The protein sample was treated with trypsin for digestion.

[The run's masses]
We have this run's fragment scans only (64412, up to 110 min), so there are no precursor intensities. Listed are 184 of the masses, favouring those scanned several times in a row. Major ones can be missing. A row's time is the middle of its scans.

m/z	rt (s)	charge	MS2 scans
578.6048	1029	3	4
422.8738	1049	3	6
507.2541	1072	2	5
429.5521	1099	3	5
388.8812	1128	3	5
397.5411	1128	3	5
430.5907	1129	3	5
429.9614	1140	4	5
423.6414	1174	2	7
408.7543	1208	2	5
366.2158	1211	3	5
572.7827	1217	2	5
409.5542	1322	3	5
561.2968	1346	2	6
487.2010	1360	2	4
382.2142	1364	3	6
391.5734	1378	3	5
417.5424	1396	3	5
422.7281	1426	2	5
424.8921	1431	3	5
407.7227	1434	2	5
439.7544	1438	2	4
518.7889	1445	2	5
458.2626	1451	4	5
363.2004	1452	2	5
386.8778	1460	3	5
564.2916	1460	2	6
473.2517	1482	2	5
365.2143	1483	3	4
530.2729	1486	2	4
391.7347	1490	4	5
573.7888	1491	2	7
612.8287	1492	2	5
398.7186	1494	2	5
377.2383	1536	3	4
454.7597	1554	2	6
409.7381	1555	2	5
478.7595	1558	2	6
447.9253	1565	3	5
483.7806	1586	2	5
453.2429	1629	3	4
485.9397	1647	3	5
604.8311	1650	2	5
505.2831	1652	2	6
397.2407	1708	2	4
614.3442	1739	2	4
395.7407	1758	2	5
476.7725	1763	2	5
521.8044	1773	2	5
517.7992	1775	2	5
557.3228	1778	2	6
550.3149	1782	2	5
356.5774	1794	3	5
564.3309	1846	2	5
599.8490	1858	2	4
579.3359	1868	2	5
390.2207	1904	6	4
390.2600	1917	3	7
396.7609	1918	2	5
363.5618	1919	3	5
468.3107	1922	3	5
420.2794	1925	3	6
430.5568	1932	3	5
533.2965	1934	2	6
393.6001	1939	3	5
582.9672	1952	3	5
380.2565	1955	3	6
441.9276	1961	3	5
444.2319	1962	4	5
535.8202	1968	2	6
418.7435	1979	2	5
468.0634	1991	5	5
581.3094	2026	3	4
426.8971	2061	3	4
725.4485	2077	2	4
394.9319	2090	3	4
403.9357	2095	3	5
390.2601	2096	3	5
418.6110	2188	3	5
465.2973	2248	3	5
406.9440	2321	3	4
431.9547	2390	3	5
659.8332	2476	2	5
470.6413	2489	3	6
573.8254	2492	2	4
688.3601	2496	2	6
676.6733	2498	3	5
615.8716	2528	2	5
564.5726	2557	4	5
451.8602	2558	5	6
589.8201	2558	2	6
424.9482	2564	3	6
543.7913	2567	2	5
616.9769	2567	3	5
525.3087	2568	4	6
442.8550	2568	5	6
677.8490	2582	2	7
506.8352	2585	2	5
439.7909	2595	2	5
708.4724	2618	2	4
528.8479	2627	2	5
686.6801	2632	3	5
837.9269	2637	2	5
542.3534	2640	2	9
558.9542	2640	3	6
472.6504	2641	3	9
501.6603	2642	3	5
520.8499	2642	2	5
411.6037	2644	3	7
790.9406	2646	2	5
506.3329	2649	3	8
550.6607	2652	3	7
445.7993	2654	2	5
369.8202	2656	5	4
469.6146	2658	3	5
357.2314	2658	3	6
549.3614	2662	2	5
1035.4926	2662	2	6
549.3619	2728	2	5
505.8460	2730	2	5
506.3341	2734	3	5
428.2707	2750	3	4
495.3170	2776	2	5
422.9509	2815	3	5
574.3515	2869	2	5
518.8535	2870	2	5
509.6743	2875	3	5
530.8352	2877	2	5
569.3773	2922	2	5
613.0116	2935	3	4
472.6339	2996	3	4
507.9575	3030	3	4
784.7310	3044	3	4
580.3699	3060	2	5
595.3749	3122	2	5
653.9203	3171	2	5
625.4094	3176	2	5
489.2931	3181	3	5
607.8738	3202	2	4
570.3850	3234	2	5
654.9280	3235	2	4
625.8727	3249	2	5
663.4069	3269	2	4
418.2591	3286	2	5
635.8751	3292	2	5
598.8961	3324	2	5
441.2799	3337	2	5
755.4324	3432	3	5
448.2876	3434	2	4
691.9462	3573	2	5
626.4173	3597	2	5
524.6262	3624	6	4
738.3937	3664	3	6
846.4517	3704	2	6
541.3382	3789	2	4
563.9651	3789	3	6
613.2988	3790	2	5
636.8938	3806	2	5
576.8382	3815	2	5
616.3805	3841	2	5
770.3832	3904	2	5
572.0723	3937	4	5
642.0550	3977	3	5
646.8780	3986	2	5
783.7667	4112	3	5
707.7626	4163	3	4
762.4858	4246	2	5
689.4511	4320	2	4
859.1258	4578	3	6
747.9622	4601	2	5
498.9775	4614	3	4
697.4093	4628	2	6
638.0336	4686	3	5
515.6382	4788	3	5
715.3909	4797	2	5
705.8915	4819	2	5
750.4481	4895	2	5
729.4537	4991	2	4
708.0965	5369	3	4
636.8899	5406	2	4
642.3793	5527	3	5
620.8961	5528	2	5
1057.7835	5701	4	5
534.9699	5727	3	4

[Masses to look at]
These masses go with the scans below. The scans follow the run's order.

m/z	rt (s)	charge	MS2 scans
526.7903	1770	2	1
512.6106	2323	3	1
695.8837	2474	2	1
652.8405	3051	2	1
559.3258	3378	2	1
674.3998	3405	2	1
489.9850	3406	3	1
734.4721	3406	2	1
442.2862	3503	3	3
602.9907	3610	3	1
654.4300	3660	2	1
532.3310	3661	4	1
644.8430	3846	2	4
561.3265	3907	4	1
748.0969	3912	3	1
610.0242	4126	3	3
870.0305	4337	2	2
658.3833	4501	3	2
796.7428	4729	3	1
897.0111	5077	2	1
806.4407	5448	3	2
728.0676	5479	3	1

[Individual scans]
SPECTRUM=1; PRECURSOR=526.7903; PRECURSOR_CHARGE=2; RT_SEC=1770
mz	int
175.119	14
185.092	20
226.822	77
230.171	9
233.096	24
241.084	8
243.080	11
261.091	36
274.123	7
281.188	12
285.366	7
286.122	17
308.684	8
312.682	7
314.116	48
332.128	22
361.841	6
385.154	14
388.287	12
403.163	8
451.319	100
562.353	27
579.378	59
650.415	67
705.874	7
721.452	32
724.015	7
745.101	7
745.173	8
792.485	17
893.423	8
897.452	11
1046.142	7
Labelled peaks: 451.319 [y1], 579.378 [y2], 650.415 [y3], 721.452 [y4], 792.485 [y5], 261.091 [b2], 332.128 [b3], 403.163 [b4], 562.353 [y2-17], 243.080 [b2-18], 314.116 [b3-18], 385.154 [b4-18], 233.096 [a2], 274.123 [internal MAA]
Candidate: EMAAAQK[TMTpro] (99%)

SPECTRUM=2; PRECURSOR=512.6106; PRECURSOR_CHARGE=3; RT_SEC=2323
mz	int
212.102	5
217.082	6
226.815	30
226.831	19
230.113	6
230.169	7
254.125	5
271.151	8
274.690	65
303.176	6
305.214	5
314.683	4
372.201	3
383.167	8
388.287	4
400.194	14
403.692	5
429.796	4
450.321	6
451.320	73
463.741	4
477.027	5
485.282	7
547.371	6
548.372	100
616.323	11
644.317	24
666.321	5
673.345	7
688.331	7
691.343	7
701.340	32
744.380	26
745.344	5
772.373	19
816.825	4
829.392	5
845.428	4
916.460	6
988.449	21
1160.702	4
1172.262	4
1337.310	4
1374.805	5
Labelled peaks: 451.320 [y1], 548.372 [y2], 274.690 [y2^2], 271.151 [b2], 400.194 [b3], 644.317 [b5], 701.340 [b6], 772.373 [b7], 988.449 [b9], 254.125 [b2-17], 383.167 [b3-17], 372.201 [a3], 616.323 [a5], 673.345 [a6], 744.380 [a7], 212.102 [internal GAT-18], 217.082 [internal TD], 230.113 [internal GAT], 305.214 [cleaved tag]
Candidate: NREIMGATDPK[TMTpro] (99%)

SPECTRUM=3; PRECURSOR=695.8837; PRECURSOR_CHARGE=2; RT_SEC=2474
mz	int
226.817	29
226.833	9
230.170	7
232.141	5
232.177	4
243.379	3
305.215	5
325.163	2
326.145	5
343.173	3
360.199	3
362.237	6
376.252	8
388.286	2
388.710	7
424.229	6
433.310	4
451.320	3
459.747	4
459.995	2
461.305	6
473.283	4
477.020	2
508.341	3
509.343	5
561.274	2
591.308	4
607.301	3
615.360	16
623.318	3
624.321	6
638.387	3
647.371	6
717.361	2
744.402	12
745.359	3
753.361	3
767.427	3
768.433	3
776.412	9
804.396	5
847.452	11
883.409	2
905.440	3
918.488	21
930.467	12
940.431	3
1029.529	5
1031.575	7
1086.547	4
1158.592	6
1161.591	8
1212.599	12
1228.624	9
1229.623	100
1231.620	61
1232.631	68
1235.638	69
Labelled peaks: 232.141 [y2], 360.199 [y3], 473.283 [y4], 615.360 [y6], 744.402 [y7], 930.467 [y9], 1029.529 [y10], 362.237 [b1], 461.305 [b2], 647.371 [b4], 776.412 [b5], 847.452 [b6], 918.488 [b7], 1031.575 [b8], 343.173 [y3-17], 433.310 [a2], 305.215 [cleaved tag]
Candidate: [TMTpro]-GVGEEAAIQGR (99%)

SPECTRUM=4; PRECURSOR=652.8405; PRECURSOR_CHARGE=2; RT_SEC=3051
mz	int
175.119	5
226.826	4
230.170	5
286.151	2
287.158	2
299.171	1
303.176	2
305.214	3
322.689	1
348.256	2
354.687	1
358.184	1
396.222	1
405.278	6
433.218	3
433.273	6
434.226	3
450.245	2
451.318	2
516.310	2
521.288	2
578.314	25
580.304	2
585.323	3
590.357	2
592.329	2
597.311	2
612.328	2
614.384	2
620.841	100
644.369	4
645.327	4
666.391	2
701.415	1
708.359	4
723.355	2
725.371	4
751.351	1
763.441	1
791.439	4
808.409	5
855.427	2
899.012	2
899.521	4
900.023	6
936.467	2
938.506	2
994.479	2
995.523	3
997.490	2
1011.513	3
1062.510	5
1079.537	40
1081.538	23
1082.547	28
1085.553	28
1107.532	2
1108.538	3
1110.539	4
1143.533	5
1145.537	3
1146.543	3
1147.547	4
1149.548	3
Labelled peaks: 175.119 [y1], 303.176 [y3], 450.245 [y4], 597.311 [y5], 725.371 [y6], 433.273 [b1], 580.304 [b2], 708.359 [b3], 855.427 [b4], 286.151 [y3-17], 433.218 [y4-17], 808.409 [y7-64], 516.310 [b2-64], 644.369 [b3-64], 791.439 [b4-64], 938.506 [b5-64], 995.523 [b6-64], 405.278 [a1], 620.841 [prec-64^2], 305.214 [cleaved tag]
Candidate: [TMTpro]-QM[Oxidation]QFFGAR (90%)

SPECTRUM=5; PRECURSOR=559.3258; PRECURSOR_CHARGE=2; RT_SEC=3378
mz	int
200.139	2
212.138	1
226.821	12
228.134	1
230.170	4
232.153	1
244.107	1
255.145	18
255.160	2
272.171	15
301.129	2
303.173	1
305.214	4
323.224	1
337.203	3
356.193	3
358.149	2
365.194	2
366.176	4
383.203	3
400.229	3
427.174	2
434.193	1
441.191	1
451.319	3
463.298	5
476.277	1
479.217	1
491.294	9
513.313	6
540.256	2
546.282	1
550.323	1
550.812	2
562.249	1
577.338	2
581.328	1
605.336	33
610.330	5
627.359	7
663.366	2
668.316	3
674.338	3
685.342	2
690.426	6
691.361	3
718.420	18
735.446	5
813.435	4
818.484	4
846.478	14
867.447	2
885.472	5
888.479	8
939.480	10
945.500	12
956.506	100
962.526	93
Labelled peaks: none made
Candidate: unassigned

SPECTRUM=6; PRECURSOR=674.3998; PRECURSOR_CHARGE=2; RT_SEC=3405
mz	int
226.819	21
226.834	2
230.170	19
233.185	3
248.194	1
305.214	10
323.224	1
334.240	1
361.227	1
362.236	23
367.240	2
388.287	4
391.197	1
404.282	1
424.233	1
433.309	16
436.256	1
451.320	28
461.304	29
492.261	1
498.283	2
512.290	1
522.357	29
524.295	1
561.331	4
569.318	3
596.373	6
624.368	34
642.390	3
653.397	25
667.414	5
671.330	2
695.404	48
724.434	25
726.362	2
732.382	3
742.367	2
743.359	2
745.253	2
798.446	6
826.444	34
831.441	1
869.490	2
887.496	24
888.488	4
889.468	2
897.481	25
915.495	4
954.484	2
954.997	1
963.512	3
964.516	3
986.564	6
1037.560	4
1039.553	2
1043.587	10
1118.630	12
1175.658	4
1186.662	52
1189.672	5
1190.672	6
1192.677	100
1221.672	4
Labelled peaks: 451.320 [y1], 522.357 [y2], 653.397 [y3], 724.434 [y4], 887.496 [y5], 986.564 [y6], 362.236 [b1], 461.304 [b2], 624.368 [b3], 695.404 [b4], 826.444 [b5], 897.481 [b6], 334.240 [a1], 433.309 [a2], 596.373 [a3], 667.414 [a4], 798.446 [a5], 869.490 [a6], 305.214 [cleaved tag]
Candidate: [TMTpro]-GVYAMAK[TMTpro] (99%)

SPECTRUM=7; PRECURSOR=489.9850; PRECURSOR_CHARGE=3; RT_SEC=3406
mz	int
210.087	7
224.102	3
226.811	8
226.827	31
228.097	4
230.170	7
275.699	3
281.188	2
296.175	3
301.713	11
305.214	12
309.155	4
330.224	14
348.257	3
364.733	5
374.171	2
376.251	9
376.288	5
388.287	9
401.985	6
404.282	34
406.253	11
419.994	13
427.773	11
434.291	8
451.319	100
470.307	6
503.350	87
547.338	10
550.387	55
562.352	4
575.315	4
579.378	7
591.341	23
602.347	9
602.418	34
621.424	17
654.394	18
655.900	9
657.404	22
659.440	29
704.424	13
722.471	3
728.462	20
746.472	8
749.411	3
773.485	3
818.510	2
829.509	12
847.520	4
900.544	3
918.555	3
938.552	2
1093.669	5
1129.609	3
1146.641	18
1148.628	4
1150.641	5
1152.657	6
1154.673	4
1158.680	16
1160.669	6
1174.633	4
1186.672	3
Labelled peaks: 451.319 [y1], 550.387 [y2], 275.699 [y2^2], 621.424 [y3], 722.471 [y4], 404.282 [b1], 503.350 [b2], 602.418 [b3], 659.440 [b4], 746.472 [b5], 847.520 [b6], 918.555 [b7], 434.291 [y1-17], 728.462 [b5-18], 829.509 [b6-18], 900.544 [b7-18], 376.288 [a1], 305.214 [cleaved tag]
Candidate: [TMTpro]-VVVGSTAVK[TMTpro] (99%)

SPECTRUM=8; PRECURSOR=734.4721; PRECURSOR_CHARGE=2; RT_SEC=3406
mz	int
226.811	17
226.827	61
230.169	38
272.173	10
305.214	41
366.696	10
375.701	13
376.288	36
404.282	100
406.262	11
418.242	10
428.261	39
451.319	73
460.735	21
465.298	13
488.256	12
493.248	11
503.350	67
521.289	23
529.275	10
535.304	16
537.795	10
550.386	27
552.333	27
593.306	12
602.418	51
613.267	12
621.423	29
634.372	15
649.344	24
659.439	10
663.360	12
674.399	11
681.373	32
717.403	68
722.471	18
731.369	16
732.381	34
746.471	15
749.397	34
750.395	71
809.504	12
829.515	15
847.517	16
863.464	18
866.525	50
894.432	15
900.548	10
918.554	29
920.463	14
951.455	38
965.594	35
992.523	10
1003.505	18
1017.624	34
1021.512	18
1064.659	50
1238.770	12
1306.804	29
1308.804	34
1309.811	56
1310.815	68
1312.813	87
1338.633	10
The same neutral mass as scan 7, in a different charge state and at about the same time. Recurring here: that scan's b4, b5, b6, b7, y1, y2, y3 and y4.
Labelled peaks: 451.319 [y1], 550.386 [y2], 621.423 [y3], 722.471 [y4], 809.504 [y5], 866.525 [y6], 965.594 [y7], 1064.659 [y8], 404.282 [b1], 503.350 [b2], 602.418 [b3], 659.439 [b4], 746.471 [b5], 847.517 [b6], 918.554 [b7], 1017.624 [b8], 829.515 [b6-18], 900.548 [b7-18], 376.288 [a1], 305.214 [cleaved tag]
Candidate: [TMTpro]-VVVGSTAVK[TMTpro] (99%)
Likely also present: [TMTpro]-TENTIETGVGYSTDVGPR [z=3] - 272.173 [y2], 428.261 [y4], 535.304 [b2], 649.344 [b3], 731.369 [y7], 750.395 [b4], 894.432 [y8], 951.455 [y9], 992.523 [b6]

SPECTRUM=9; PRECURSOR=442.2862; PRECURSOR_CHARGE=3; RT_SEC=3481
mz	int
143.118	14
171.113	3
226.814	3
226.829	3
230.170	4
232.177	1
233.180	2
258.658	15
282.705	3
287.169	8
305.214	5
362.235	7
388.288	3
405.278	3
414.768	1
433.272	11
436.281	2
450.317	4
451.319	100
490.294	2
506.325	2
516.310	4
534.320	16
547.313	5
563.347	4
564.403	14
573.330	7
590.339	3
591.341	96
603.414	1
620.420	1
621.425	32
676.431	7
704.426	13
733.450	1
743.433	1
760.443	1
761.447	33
Labelled peaks: 451.319 [y1], 564.403 [y2], 282.705 [y2^2], 621.425 [y3], 362.235 [b1], 433.272 [b2], 534.320 [b3], 591.341 [b4], 704.426 [b5], 761.447 [b6], 603.414 [y3-18], 516.310 [b3-18], 573.330 [b4-18], 743.433 [b6-18], 405.278 [a2], 506.325 [a3], 563.347 [a4], 676.431 [a5], 733.450 [a6], 436.281 [prec-18^3], 143.118 [internal GL-28], 171.113 [internal GL], 305.214 [cleaved tag]
Candidate: [TMTpro]-GATGLGLK[TMTpro] (99%)

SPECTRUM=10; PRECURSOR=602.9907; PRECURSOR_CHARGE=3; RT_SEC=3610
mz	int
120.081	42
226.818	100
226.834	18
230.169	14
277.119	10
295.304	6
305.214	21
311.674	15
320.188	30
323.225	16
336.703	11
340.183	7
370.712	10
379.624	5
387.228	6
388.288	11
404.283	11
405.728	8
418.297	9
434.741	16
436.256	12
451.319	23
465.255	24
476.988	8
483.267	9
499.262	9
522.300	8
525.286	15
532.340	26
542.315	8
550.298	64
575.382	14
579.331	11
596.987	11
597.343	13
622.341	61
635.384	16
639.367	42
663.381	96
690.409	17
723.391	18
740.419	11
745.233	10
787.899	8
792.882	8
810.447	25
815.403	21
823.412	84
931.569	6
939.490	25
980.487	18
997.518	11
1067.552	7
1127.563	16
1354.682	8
Labelled peaks: 542.315 [y4], 639.367 [y5], 320.188 [y5^2], 740.419 [y6], 370.712 [y6^2], 434.741 [y7^2], 997.518 [y8], 499.262 [y8^2], 436.256 [b1], 550.298 [b2], 663.381 [b3], 810.447 [b4], 939.490 [b5], 1067.552 [b6], 525.286 [y4-17], 622.341 [y5-17], 311.674 [y5-17^2], 723.391 [y6-17], 980.487 [y8-17], 1127.563 [y9-17], 1354.682 [y11-17], 522.300 [a2], 635.384 [a3], 596.987 [prec-18^3], 277.119 [internal FE], 465.255 [internal PPNR], 120.081 [imm F], 305.214 [cleaved tag]
Candidate: [TMTpro]-MNIFEQTPPNRR (99%)

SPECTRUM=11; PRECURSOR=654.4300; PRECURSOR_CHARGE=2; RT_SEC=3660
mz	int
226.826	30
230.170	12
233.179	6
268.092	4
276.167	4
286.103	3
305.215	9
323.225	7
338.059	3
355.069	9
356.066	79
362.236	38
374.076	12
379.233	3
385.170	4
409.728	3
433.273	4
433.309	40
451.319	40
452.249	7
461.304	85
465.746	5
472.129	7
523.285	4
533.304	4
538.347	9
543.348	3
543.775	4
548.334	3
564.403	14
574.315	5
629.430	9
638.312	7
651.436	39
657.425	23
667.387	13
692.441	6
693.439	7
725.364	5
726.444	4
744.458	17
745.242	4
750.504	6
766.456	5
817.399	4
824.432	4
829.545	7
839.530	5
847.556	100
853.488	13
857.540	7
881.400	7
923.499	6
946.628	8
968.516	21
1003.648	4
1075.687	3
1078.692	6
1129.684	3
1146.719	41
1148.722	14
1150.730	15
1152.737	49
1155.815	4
Labelled peaks: 451.319 [y1], 564.403 [y2], 651.436 [y3], 750.504 [y4], 847.556 [y5], 946.628 [y6], 362.236 [b1], 461.304 [b2], 657.425 [b4], 744.458 [b5], 857.540 [b6], 829.545 [y5-18], 726.444 [b5-18], 839.530 [b6-18], 433.309 [a2], 629.430 [a4], 305.215 [cleaved tag]
Candidate: [TMTpro]-GVPVSIK[TMTpro] (99%)
Likely also present: [TMTpro]-M[Oxidation]ADENLDSVEIHLR [z=3] - 523.285 [b2], 538.347 [y4], 638.312 [b3], 667.387 [y5], 766.456 [y6], 853.488 [y7], 881.400 [b5], 968.516 [y8]

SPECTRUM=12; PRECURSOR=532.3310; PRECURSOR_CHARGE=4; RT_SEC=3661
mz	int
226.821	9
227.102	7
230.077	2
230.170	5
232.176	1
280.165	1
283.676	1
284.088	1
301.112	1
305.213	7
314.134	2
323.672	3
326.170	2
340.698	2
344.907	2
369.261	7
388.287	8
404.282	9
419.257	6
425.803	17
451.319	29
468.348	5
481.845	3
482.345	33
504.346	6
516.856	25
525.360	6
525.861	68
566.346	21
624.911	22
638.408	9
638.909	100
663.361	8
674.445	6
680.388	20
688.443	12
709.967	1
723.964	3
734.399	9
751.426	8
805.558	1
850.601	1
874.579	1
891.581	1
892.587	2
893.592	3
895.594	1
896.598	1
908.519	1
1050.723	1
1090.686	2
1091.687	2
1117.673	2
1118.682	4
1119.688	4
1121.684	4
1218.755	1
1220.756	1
Labelled peaks: 451.319 [y1], 566.346 [y2], 283.676 [y2^2], 680.388 [y3], 340.698 [y3^2], 751.426 [y4], 369.261 [b1^2], 850.601 [b2], 425.803 [b2^2], 482.345 [b3^2], 1050.723 [b4], 525.861 [b4^2], 638.909 [b6^2], 688.443 [b7^2], 723.964 [b8^2], 663.361 [y3-17], 734.399 [y4-17], 516.856 [b4-18^2], 227.102 [internal PE], 230.077 [internal ND], 301.112 [internal AND], 314.134 [internal SPE], 326.170 [internal PEV], 305.213 [cleaved tag]
Candidate: [TMTpro]-K[TMTpro]LLSPEVANDK[TMTpro] (99%)

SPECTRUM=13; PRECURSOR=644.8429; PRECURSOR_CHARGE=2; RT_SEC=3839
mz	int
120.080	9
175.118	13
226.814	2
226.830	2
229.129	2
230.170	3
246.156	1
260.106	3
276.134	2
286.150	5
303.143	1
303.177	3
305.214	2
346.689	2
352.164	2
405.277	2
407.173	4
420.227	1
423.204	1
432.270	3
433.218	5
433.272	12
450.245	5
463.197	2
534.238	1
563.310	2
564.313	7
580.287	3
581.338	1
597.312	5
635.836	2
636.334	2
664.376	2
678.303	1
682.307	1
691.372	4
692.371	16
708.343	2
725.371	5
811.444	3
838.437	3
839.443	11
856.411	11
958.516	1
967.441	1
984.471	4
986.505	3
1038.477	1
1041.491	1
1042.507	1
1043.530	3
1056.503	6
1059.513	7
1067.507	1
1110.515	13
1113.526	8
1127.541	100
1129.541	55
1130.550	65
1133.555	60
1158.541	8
Against scan 4, this peptide measures about 16.00 Da lighter. Shared peaks include that scan's b1, y1, y3, y4, y5 and y6. Shifted by that mass: scan 4's b2 to 564.313, b3 to 692.371, b4 to 839.443.
Labelled peaks: 175.118 [y1], 246.156 [y2], 303.177 [y3], 450.245 [y4], 597.312 [y5], 725.371 [y6], 856.411 [y7], 433.272 [b1], 564.313 [b2], 692.371 [b3], 839.443 [b4], 986.505 [b5], 1043.530 [b6], 229.129 [y2-17], 286.150 [y3-17], 433.218 [y4-17], 580.287 [y5-17], 708.343 [y6-17], 405.277 [a1], 664.376 [a3], 811.444 [a4], 958.516 [a5], 635.836 [prec-18^2], 636.334 [prec-17^2], 276.134 [internal FGA], 352.164 [internal FFG], 407.173 [internal MQF], 423.204 [internal QFF], 120.080 [imm F], 305.214 [cleaved tag]
Candidate: [TMTpro]-QMQFFGAR (99%)

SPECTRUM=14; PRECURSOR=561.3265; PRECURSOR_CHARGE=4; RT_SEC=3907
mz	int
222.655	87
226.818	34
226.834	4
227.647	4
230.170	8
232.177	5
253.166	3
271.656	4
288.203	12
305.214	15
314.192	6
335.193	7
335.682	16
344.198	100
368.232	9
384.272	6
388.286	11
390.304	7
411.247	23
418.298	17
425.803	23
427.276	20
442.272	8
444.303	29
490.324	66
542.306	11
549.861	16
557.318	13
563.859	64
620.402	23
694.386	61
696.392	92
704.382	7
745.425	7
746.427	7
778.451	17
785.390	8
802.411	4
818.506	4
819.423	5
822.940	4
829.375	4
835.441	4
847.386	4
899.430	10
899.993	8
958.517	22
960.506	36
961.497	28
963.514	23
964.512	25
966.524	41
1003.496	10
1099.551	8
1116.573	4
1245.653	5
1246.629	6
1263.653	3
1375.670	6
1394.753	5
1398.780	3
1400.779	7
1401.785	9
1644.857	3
Labelled peaks: 444.303 [y3], 222.655 [y3^2], 344.198 [y5^2], 802.411 [y6], 1003.496 [y8], 1116.573 [y9], 418.298 [b1], 425.803 [b2^2], 490.324 [b3^2], 563.859 [b4^2], 620.402 [b5^2], 778.451 [b8^2], 899.993 [b10^2], 314.192 [y2-17], 427.276 [y3-17], 542.306 [y4-17], 271.656 [y4-17^2], 335.193 [y5-18^2], 335.682 [y5-17^2], 785.390 [y6-17], 899.430 [y7-17], 1099.551 [y9-17], 390.304 [a1], 305.214 [cleaved tag]
Candidate: [TMTpro]-IK[TMTpro]EFLSNDQDIRR (99%)

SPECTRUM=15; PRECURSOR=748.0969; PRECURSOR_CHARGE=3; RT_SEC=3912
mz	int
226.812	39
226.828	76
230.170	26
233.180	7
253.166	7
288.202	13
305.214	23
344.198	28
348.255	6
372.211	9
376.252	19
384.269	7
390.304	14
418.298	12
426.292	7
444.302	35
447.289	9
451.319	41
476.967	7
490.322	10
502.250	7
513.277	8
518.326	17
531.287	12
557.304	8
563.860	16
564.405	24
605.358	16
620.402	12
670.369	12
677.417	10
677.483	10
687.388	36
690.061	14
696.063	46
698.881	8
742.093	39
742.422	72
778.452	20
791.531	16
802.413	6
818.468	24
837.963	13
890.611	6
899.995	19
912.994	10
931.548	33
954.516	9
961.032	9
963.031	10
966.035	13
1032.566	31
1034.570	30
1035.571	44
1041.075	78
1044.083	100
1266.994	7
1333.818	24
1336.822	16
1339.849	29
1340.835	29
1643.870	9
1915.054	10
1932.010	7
Same neutral mass as scan 14, in a different charge state and at about the same time. The peaks in common include scan 14's b3^2, b4^2, b5^2, b8^2, b10^2, y3, y5^2 and y6.
Labelled peaks: 444.302 [y3], 687.388 [y5], 344.198 [y5^2], 802.413 [y6], 502.250 [y8^2], 912.994 [y12^2], 418.298 [b1], 490.322 [b3^2], 563.860 [b4^2], 620.402 [b5^2], 778.452 [b8^2], 899.995 [b10^2], 426.292 [y3-18], 670.369 [y5-17], 390.304 [a1], 742.093 [prec-18^3], 742.422 [prec-17^3], 513.277 [internal QDIR], 305.214 [cleaved tag]
Candidate: [TMTpro]-IK[TMTpro]EFLSNDQDIRR (99%)
Likely also present: [TMTpro]-AAASVNILK[TMTpro] [z=2] - 447.289 [b2], 451.319 [y1], 518.326 [b3], 564.405 [y2], 605.358 [b4], 677.483 [y3], 791.531 [y4], 818.468 [b6], 931.548 [b7]

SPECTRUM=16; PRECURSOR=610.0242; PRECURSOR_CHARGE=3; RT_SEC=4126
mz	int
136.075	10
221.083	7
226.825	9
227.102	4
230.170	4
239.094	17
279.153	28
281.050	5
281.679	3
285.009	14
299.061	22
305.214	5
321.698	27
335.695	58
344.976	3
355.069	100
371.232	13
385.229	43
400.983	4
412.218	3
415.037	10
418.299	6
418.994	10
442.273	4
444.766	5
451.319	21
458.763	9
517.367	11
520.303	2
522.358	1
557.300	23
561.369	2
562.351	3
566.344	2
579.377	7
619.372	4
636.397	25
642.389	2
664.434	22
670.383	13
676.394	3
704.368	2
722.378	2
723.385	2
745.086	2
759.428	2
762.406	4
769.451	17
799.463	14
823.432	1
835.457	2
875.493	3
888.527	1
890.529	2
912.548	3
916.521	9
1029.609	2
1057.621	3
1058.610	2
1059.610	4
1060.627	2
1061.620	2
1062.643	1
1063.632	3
Labelled peaks: 451.319 [y1], 579.377 [y2], 636.397 [y3], 799.463 [y4], 912.548 [y5], 1059.610 [y6], 442.273 [b1], 557.300 [b2], 279.153 [b2^2], 670.383 [b3], 335.695 [b3^2], 769.451 [b4], 385.229 [b4^2], 916.521 [b5], 458.763 [b5^2], 1029.609 [b6], 561.369 [y2-18], 562.351 [y2-17], 281.679 [y2-17^2], 619.372 [y3-17], 642.389 [a3], 888.527 [a5], 136.075 [imm Y], 305.214 [cleaved tag]
Candidate: [TMTpro]-HDIVFLYGQK[TMTpro] (99%)

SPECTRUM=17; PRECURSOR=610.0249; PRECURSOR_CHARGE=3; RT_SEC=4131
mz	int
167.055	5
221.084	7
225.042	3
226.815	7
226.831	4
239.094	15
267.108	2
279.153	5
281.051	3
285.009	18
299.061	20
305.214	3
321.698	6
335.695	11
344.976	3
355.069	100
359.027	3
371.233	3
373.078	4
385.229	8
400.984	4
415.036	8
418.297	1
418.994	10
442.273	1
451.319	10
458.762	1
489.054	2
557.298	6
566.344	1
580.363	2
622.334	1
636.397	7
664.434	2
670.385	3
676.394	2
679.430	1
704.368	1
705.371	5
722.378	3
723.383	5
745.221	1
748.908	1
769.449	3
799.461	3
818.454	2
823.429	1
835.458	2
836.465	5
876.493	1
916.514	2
Same precursor as scan 16 and at about the same time. Shared peaks include scan 16's b3^2, b4, b4^2, b5, b5^2, y1, y3 and y4.
Labelled peaks: 451.319 [y1], 636.397 [y3], 799.461 [y4], 442.273 [b1], 557.298 [b2], 279.153 [b2^2], 670.385 [b3], 335.695 [b3^2], 769.449 [b4], 385.229 [b4^2], 916.514 [b5], 458.762 [b5^2], 305.214 [cleaved tag]
Candidate: [TMTpro]-HDIVFLYGQK[TMTpro] (99%)

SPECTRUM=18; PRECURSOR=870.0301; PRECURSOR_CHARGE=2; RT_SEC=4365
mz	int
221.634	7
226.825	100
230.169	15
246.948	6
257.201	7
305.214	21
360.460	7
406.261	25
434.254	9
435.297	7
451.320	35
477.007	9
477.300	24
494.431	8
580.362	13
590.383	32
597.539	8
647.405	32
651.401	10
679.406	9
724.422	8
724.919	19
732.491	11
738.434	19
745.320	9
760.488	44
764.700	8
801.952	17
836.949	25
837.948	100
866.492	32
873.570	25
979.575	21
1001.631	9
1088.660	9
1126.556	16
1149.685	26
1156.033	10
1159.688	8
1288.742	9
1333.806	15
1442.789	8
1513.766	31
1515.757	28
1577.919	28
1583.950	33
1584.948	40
Labelled peaks: 451.320 [y1], 580.362 [y2], 651.401 [y3], 738.434 [y4], 866.492 [y5], 979.575 [y6], 1149.685 [y8], 1333.806 [y10], 406.261 [b1], 477.300 [b2], 590.383 [b3], 647.405 [b4], 760.488 [b5], 873.570 [b6], 1001.631 [b7], 1088.660 [b8], 1159.688 [b9], 1288.742 [b10], 732.491 [a5], 305.214 [cleaved tag]
Candidate: [TMTpro]-TALGIIQSAEK[TMTpro] (99%)

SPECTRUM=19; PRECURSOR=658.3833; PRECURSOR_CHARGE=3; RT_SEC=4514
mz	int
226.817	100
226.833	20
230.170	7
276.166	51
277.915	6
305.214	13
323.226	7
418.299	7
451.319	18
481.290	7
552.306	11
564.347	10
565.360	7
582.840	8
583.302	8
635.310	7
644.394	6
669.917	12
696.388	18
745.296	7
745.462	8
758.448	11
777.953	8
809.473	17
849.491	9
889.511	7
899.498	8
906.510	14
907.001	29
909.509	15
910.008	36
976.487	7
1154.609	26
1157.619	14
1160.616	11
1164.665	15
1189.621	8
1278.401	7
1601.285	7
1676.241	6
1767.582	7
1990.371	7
Labelled peaks: 276.166 [y2], 635.310 [y5], 1164.665 [y7], 582.840 [y7^2], 583.302 [b2], 696.388 [b3], 809.473 [b4], 669.917 [b6^2], 849.491 [b9^2], 889.511 [internal PK[TMTpro]PFD], 305.214 [cleaved tag]
Candidate: [TMTpro]-DYLIPK[TMTpro]PFDTR (99%)

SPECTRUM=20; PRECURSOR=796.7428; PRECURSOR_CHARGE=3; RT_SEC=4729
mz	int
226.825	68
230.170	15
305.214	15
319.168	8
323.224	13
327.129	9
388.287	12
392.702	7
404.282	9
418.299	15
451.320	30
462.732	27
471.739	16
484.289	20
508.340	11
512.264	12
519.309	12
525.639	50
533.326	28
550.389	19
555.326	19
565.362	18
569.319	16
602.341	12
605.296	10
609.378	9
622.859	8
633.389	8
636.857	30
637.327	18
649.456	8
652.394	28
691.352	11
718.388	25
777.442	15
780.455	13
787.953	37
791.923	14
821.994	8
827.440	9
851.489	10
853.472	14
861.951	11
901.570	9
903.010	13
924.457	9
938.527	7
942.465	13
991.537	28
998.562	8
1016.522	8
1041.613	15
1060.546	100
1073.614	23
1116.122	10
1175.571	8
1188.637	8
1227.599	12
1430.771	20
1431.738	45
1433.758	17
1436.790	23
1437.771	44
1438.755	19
Labelled peaks: 451.320 [y1], 565.362 [y2], 652.394 [y3], 780.455 [y4], 851.489 [y5], 998.562 [y6], 637.327 [b3], 942.465 [b6], 1227.599 [b9], 924.457 [b6-18], 305.214 [cleaved tag]
Candidate: [TMTpro]-ANM[Oxidation]FGTVADYFAQSNK[TMTpro] (90%)
Likely also present: [TMTpro]-VDGILVPGGFGTR [z=2] - 519.309 [b2], 691.352 [y7], 901.570 [b6], 1073.614 [y11], 1188.637 [y12]

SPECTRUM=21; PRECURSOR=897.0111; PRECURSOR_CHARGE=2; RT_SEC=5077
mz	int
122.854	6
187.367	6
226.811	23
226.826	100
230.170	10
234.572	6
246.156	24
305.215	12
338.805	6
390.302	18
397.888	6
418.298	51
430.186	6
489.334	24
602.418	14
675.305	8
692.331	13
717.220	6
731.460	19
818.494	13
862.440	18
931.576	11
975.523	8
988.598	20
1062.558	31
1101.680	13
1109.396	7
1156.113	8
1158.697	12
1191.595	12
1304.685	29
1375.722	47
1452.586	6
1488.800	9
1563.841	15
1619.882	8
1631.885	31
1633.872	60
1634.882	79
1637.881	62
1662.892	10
Labelled peaks: 246.156 [y2], 692.331 [y6], 862.440 [y8], 975.523 [y9], 1062.558 [y10], 1191.595 [y11], 1304.685 [y12], 1375.722 [y13], 418.298 [b1], 489.334 [b2], 602.418 [b3], 731.460 [b4], 818.494 [b5], 931.576 [b6], 988.598 [b7], 1101.680 [b8], 1158.697 [b9], 675.305 [y6-17], 390.302 [a1], 305.215 [cleaved tag]
Candidate: [TMTpro]-LALESLGLGPYEAR (99%)

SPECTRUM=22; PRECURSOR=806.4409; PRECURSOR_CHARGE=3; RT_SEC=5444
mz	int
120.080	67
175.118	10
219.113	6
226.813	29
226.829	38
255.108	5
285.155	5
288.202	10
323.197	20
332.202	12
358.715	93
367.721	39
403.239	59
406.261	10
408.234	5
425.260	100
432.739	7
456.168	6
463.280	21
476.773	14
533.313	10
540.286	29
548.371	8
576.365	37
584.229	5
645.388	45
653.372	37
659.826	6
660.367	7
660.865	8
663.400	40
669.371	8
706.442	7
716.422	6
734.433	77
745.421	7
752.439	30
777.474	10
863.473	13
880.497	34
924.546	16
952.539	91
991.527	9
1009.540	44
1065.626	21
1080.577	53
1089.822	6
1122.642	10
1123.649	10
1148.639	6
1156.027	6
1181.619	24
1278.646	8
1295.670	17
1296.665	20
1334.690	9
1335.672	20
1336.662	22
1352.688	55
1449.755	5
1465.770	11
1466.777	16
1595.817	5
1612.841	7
Labelled peaks: 175.118 [y1], 288.202 [y2], 425.260 [y3], 540.286 [y4], 653.372 [y5], 752.439 [y6], 880.497 [y7], 1009.540 [y8], 1080.577 [y9], 1181.619 [y10], 1295.670 [y11], 1352.688 [y12], 1465.770 [y13], 1612.841 [y14], 406.261 [b1], 463.280 [b2], 576.365 [b3], 663.400 [b4], 734.433 [b5], 952.539 [b7], 1065.626 [b8], 1122.642 [b9], 408.234 [y3-17], 367.721 [y6-18^2], 863.473 [y7-17], 991.527 [y8-18], 1278.646 [y11-17], 1335.672 [y12-17], 1595.817 [y14-17], 645.388 [b4-18], 716.422 [b5-18], 548.371 [a3], 706.442 [a5], 924.546 [a7], 219.113 [internal AF], 285.155 [internal LGN], 120.080 [imm F], 1123.649 [b9 isotope], 1296.665 [y11 isotope], 1466.777 [y13 isotope]
Candidate: [TMTpro]-TGISAAFLGNTAEQVIDHLR (99%)

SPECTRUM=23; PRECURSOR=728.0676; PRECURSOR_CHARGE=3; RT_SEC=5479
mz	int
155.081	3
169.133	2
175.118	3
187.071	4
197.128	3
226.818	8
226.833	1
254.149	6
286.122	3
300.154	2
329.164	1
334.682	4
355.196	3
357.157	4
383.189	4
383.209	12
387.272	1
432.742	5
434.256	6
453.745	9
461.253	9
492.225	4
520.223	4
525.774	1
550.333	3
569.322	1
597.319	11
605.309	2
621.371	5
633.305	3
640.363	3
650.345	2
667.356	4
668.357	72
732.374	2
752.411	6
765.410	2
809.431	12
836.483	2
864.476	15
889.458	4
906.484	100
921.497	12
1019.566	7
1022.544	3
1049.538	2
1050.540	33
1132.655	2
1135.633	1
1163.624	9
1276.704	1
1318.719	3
Labelled peaks: 175.118 [y1], 387.272 [y3], 550.333 [y4], 621.371 [y5], 752.411 [y6], 809.431 [y7], 906.484 [y8], 453.745 [y8^2], 1019.566 [y9], 1132.655 [y10], 1318.719 [y12], 434.256 [b1], 597.319 [b2], 668.357 [b3], 765.410 [b4], 864.476 [b5], 921.497 [b6], 1050.540 [b7], 1163.624 [b8], 1276.704 [b9], 889.458 [y8-17], 650.345 [b3-18], 569.322 [a2], 640.363 [a3], 836.483 [a5], 1022.544 [a7], 1135.633 [a8], 155.081 [internal PG], 169.133 [internal PV-28], 187.071 [internal GE], 197.128 [internal PV], 254.149 [internal PVG], 286.122 [internal PGM], 300.154 [internal GEL], 357.157 [internal PGMA], 383.189 [internal PVGE], 520.223 [internal PGMAY], 633.305 [internal PGMAYL]
Candidate: [TMTpro]-EYAPVGELIPGMAYLVR (99%)

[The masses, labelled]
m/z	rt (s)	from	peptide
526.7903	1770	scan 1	EMAAAQK[TMTpro]
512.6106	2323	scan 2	NREIMGATDPK[TMTpro]
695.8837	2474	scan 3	[TMTpro]-GVGEEAAIQGR
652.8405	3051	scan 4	[TMTpro]-QM[Oxidation]QFFGAR
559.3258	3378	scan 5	not assigned
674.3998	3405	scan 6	[TMTpro]-GVYAMAK[TMTpro]
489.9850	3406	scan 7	[TMTpro]-VVVGSTAVK[TMTpro]
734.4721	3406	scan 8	[TMTpro]-VVVGSTAVK[TMTpro]
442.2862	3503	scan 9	[TMTpro]-GATGLGLK[TMTpro]
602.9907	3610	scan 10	[TMTpro]-MNIFEQTPPNRR
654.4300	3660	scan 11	[TMTpro]-GVPVSIK[TMTpro]
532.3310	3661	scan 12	[TMTpro]-K[TMTpro]LLSPEVANDK[TMTpro]
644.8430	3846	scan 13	[TMTpro]-QMQFFGAR
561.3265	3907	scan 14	[TMTpro]-IK[TMTpro]EFLSNDQDIRR
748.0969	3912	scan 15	[TMTpro]-IK[TMTpro]EFLSNDQDIRR
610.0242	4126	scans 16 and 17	[TMTpro]-HDIVFLYGQK[TMTpro]
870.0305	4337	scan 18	[TMTpro]-TALGIIQSAEK[TMTpro]
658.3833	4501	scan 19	[TMTpro]-DYLIPK[TMTpro]PFDTR
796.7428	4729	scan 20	[TMTpro]-ANM[Oxidation]FGTVADYFAQSNK[TMTpro]
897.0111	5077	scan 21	[TMTpro]-LALESLGLGPYEAR
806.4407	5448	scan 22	[TMTpro]-TGISAAFLGNTAEQVIDHLR
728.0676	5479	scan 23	[TMTpro]-EYAPVGELIPGMAYLVR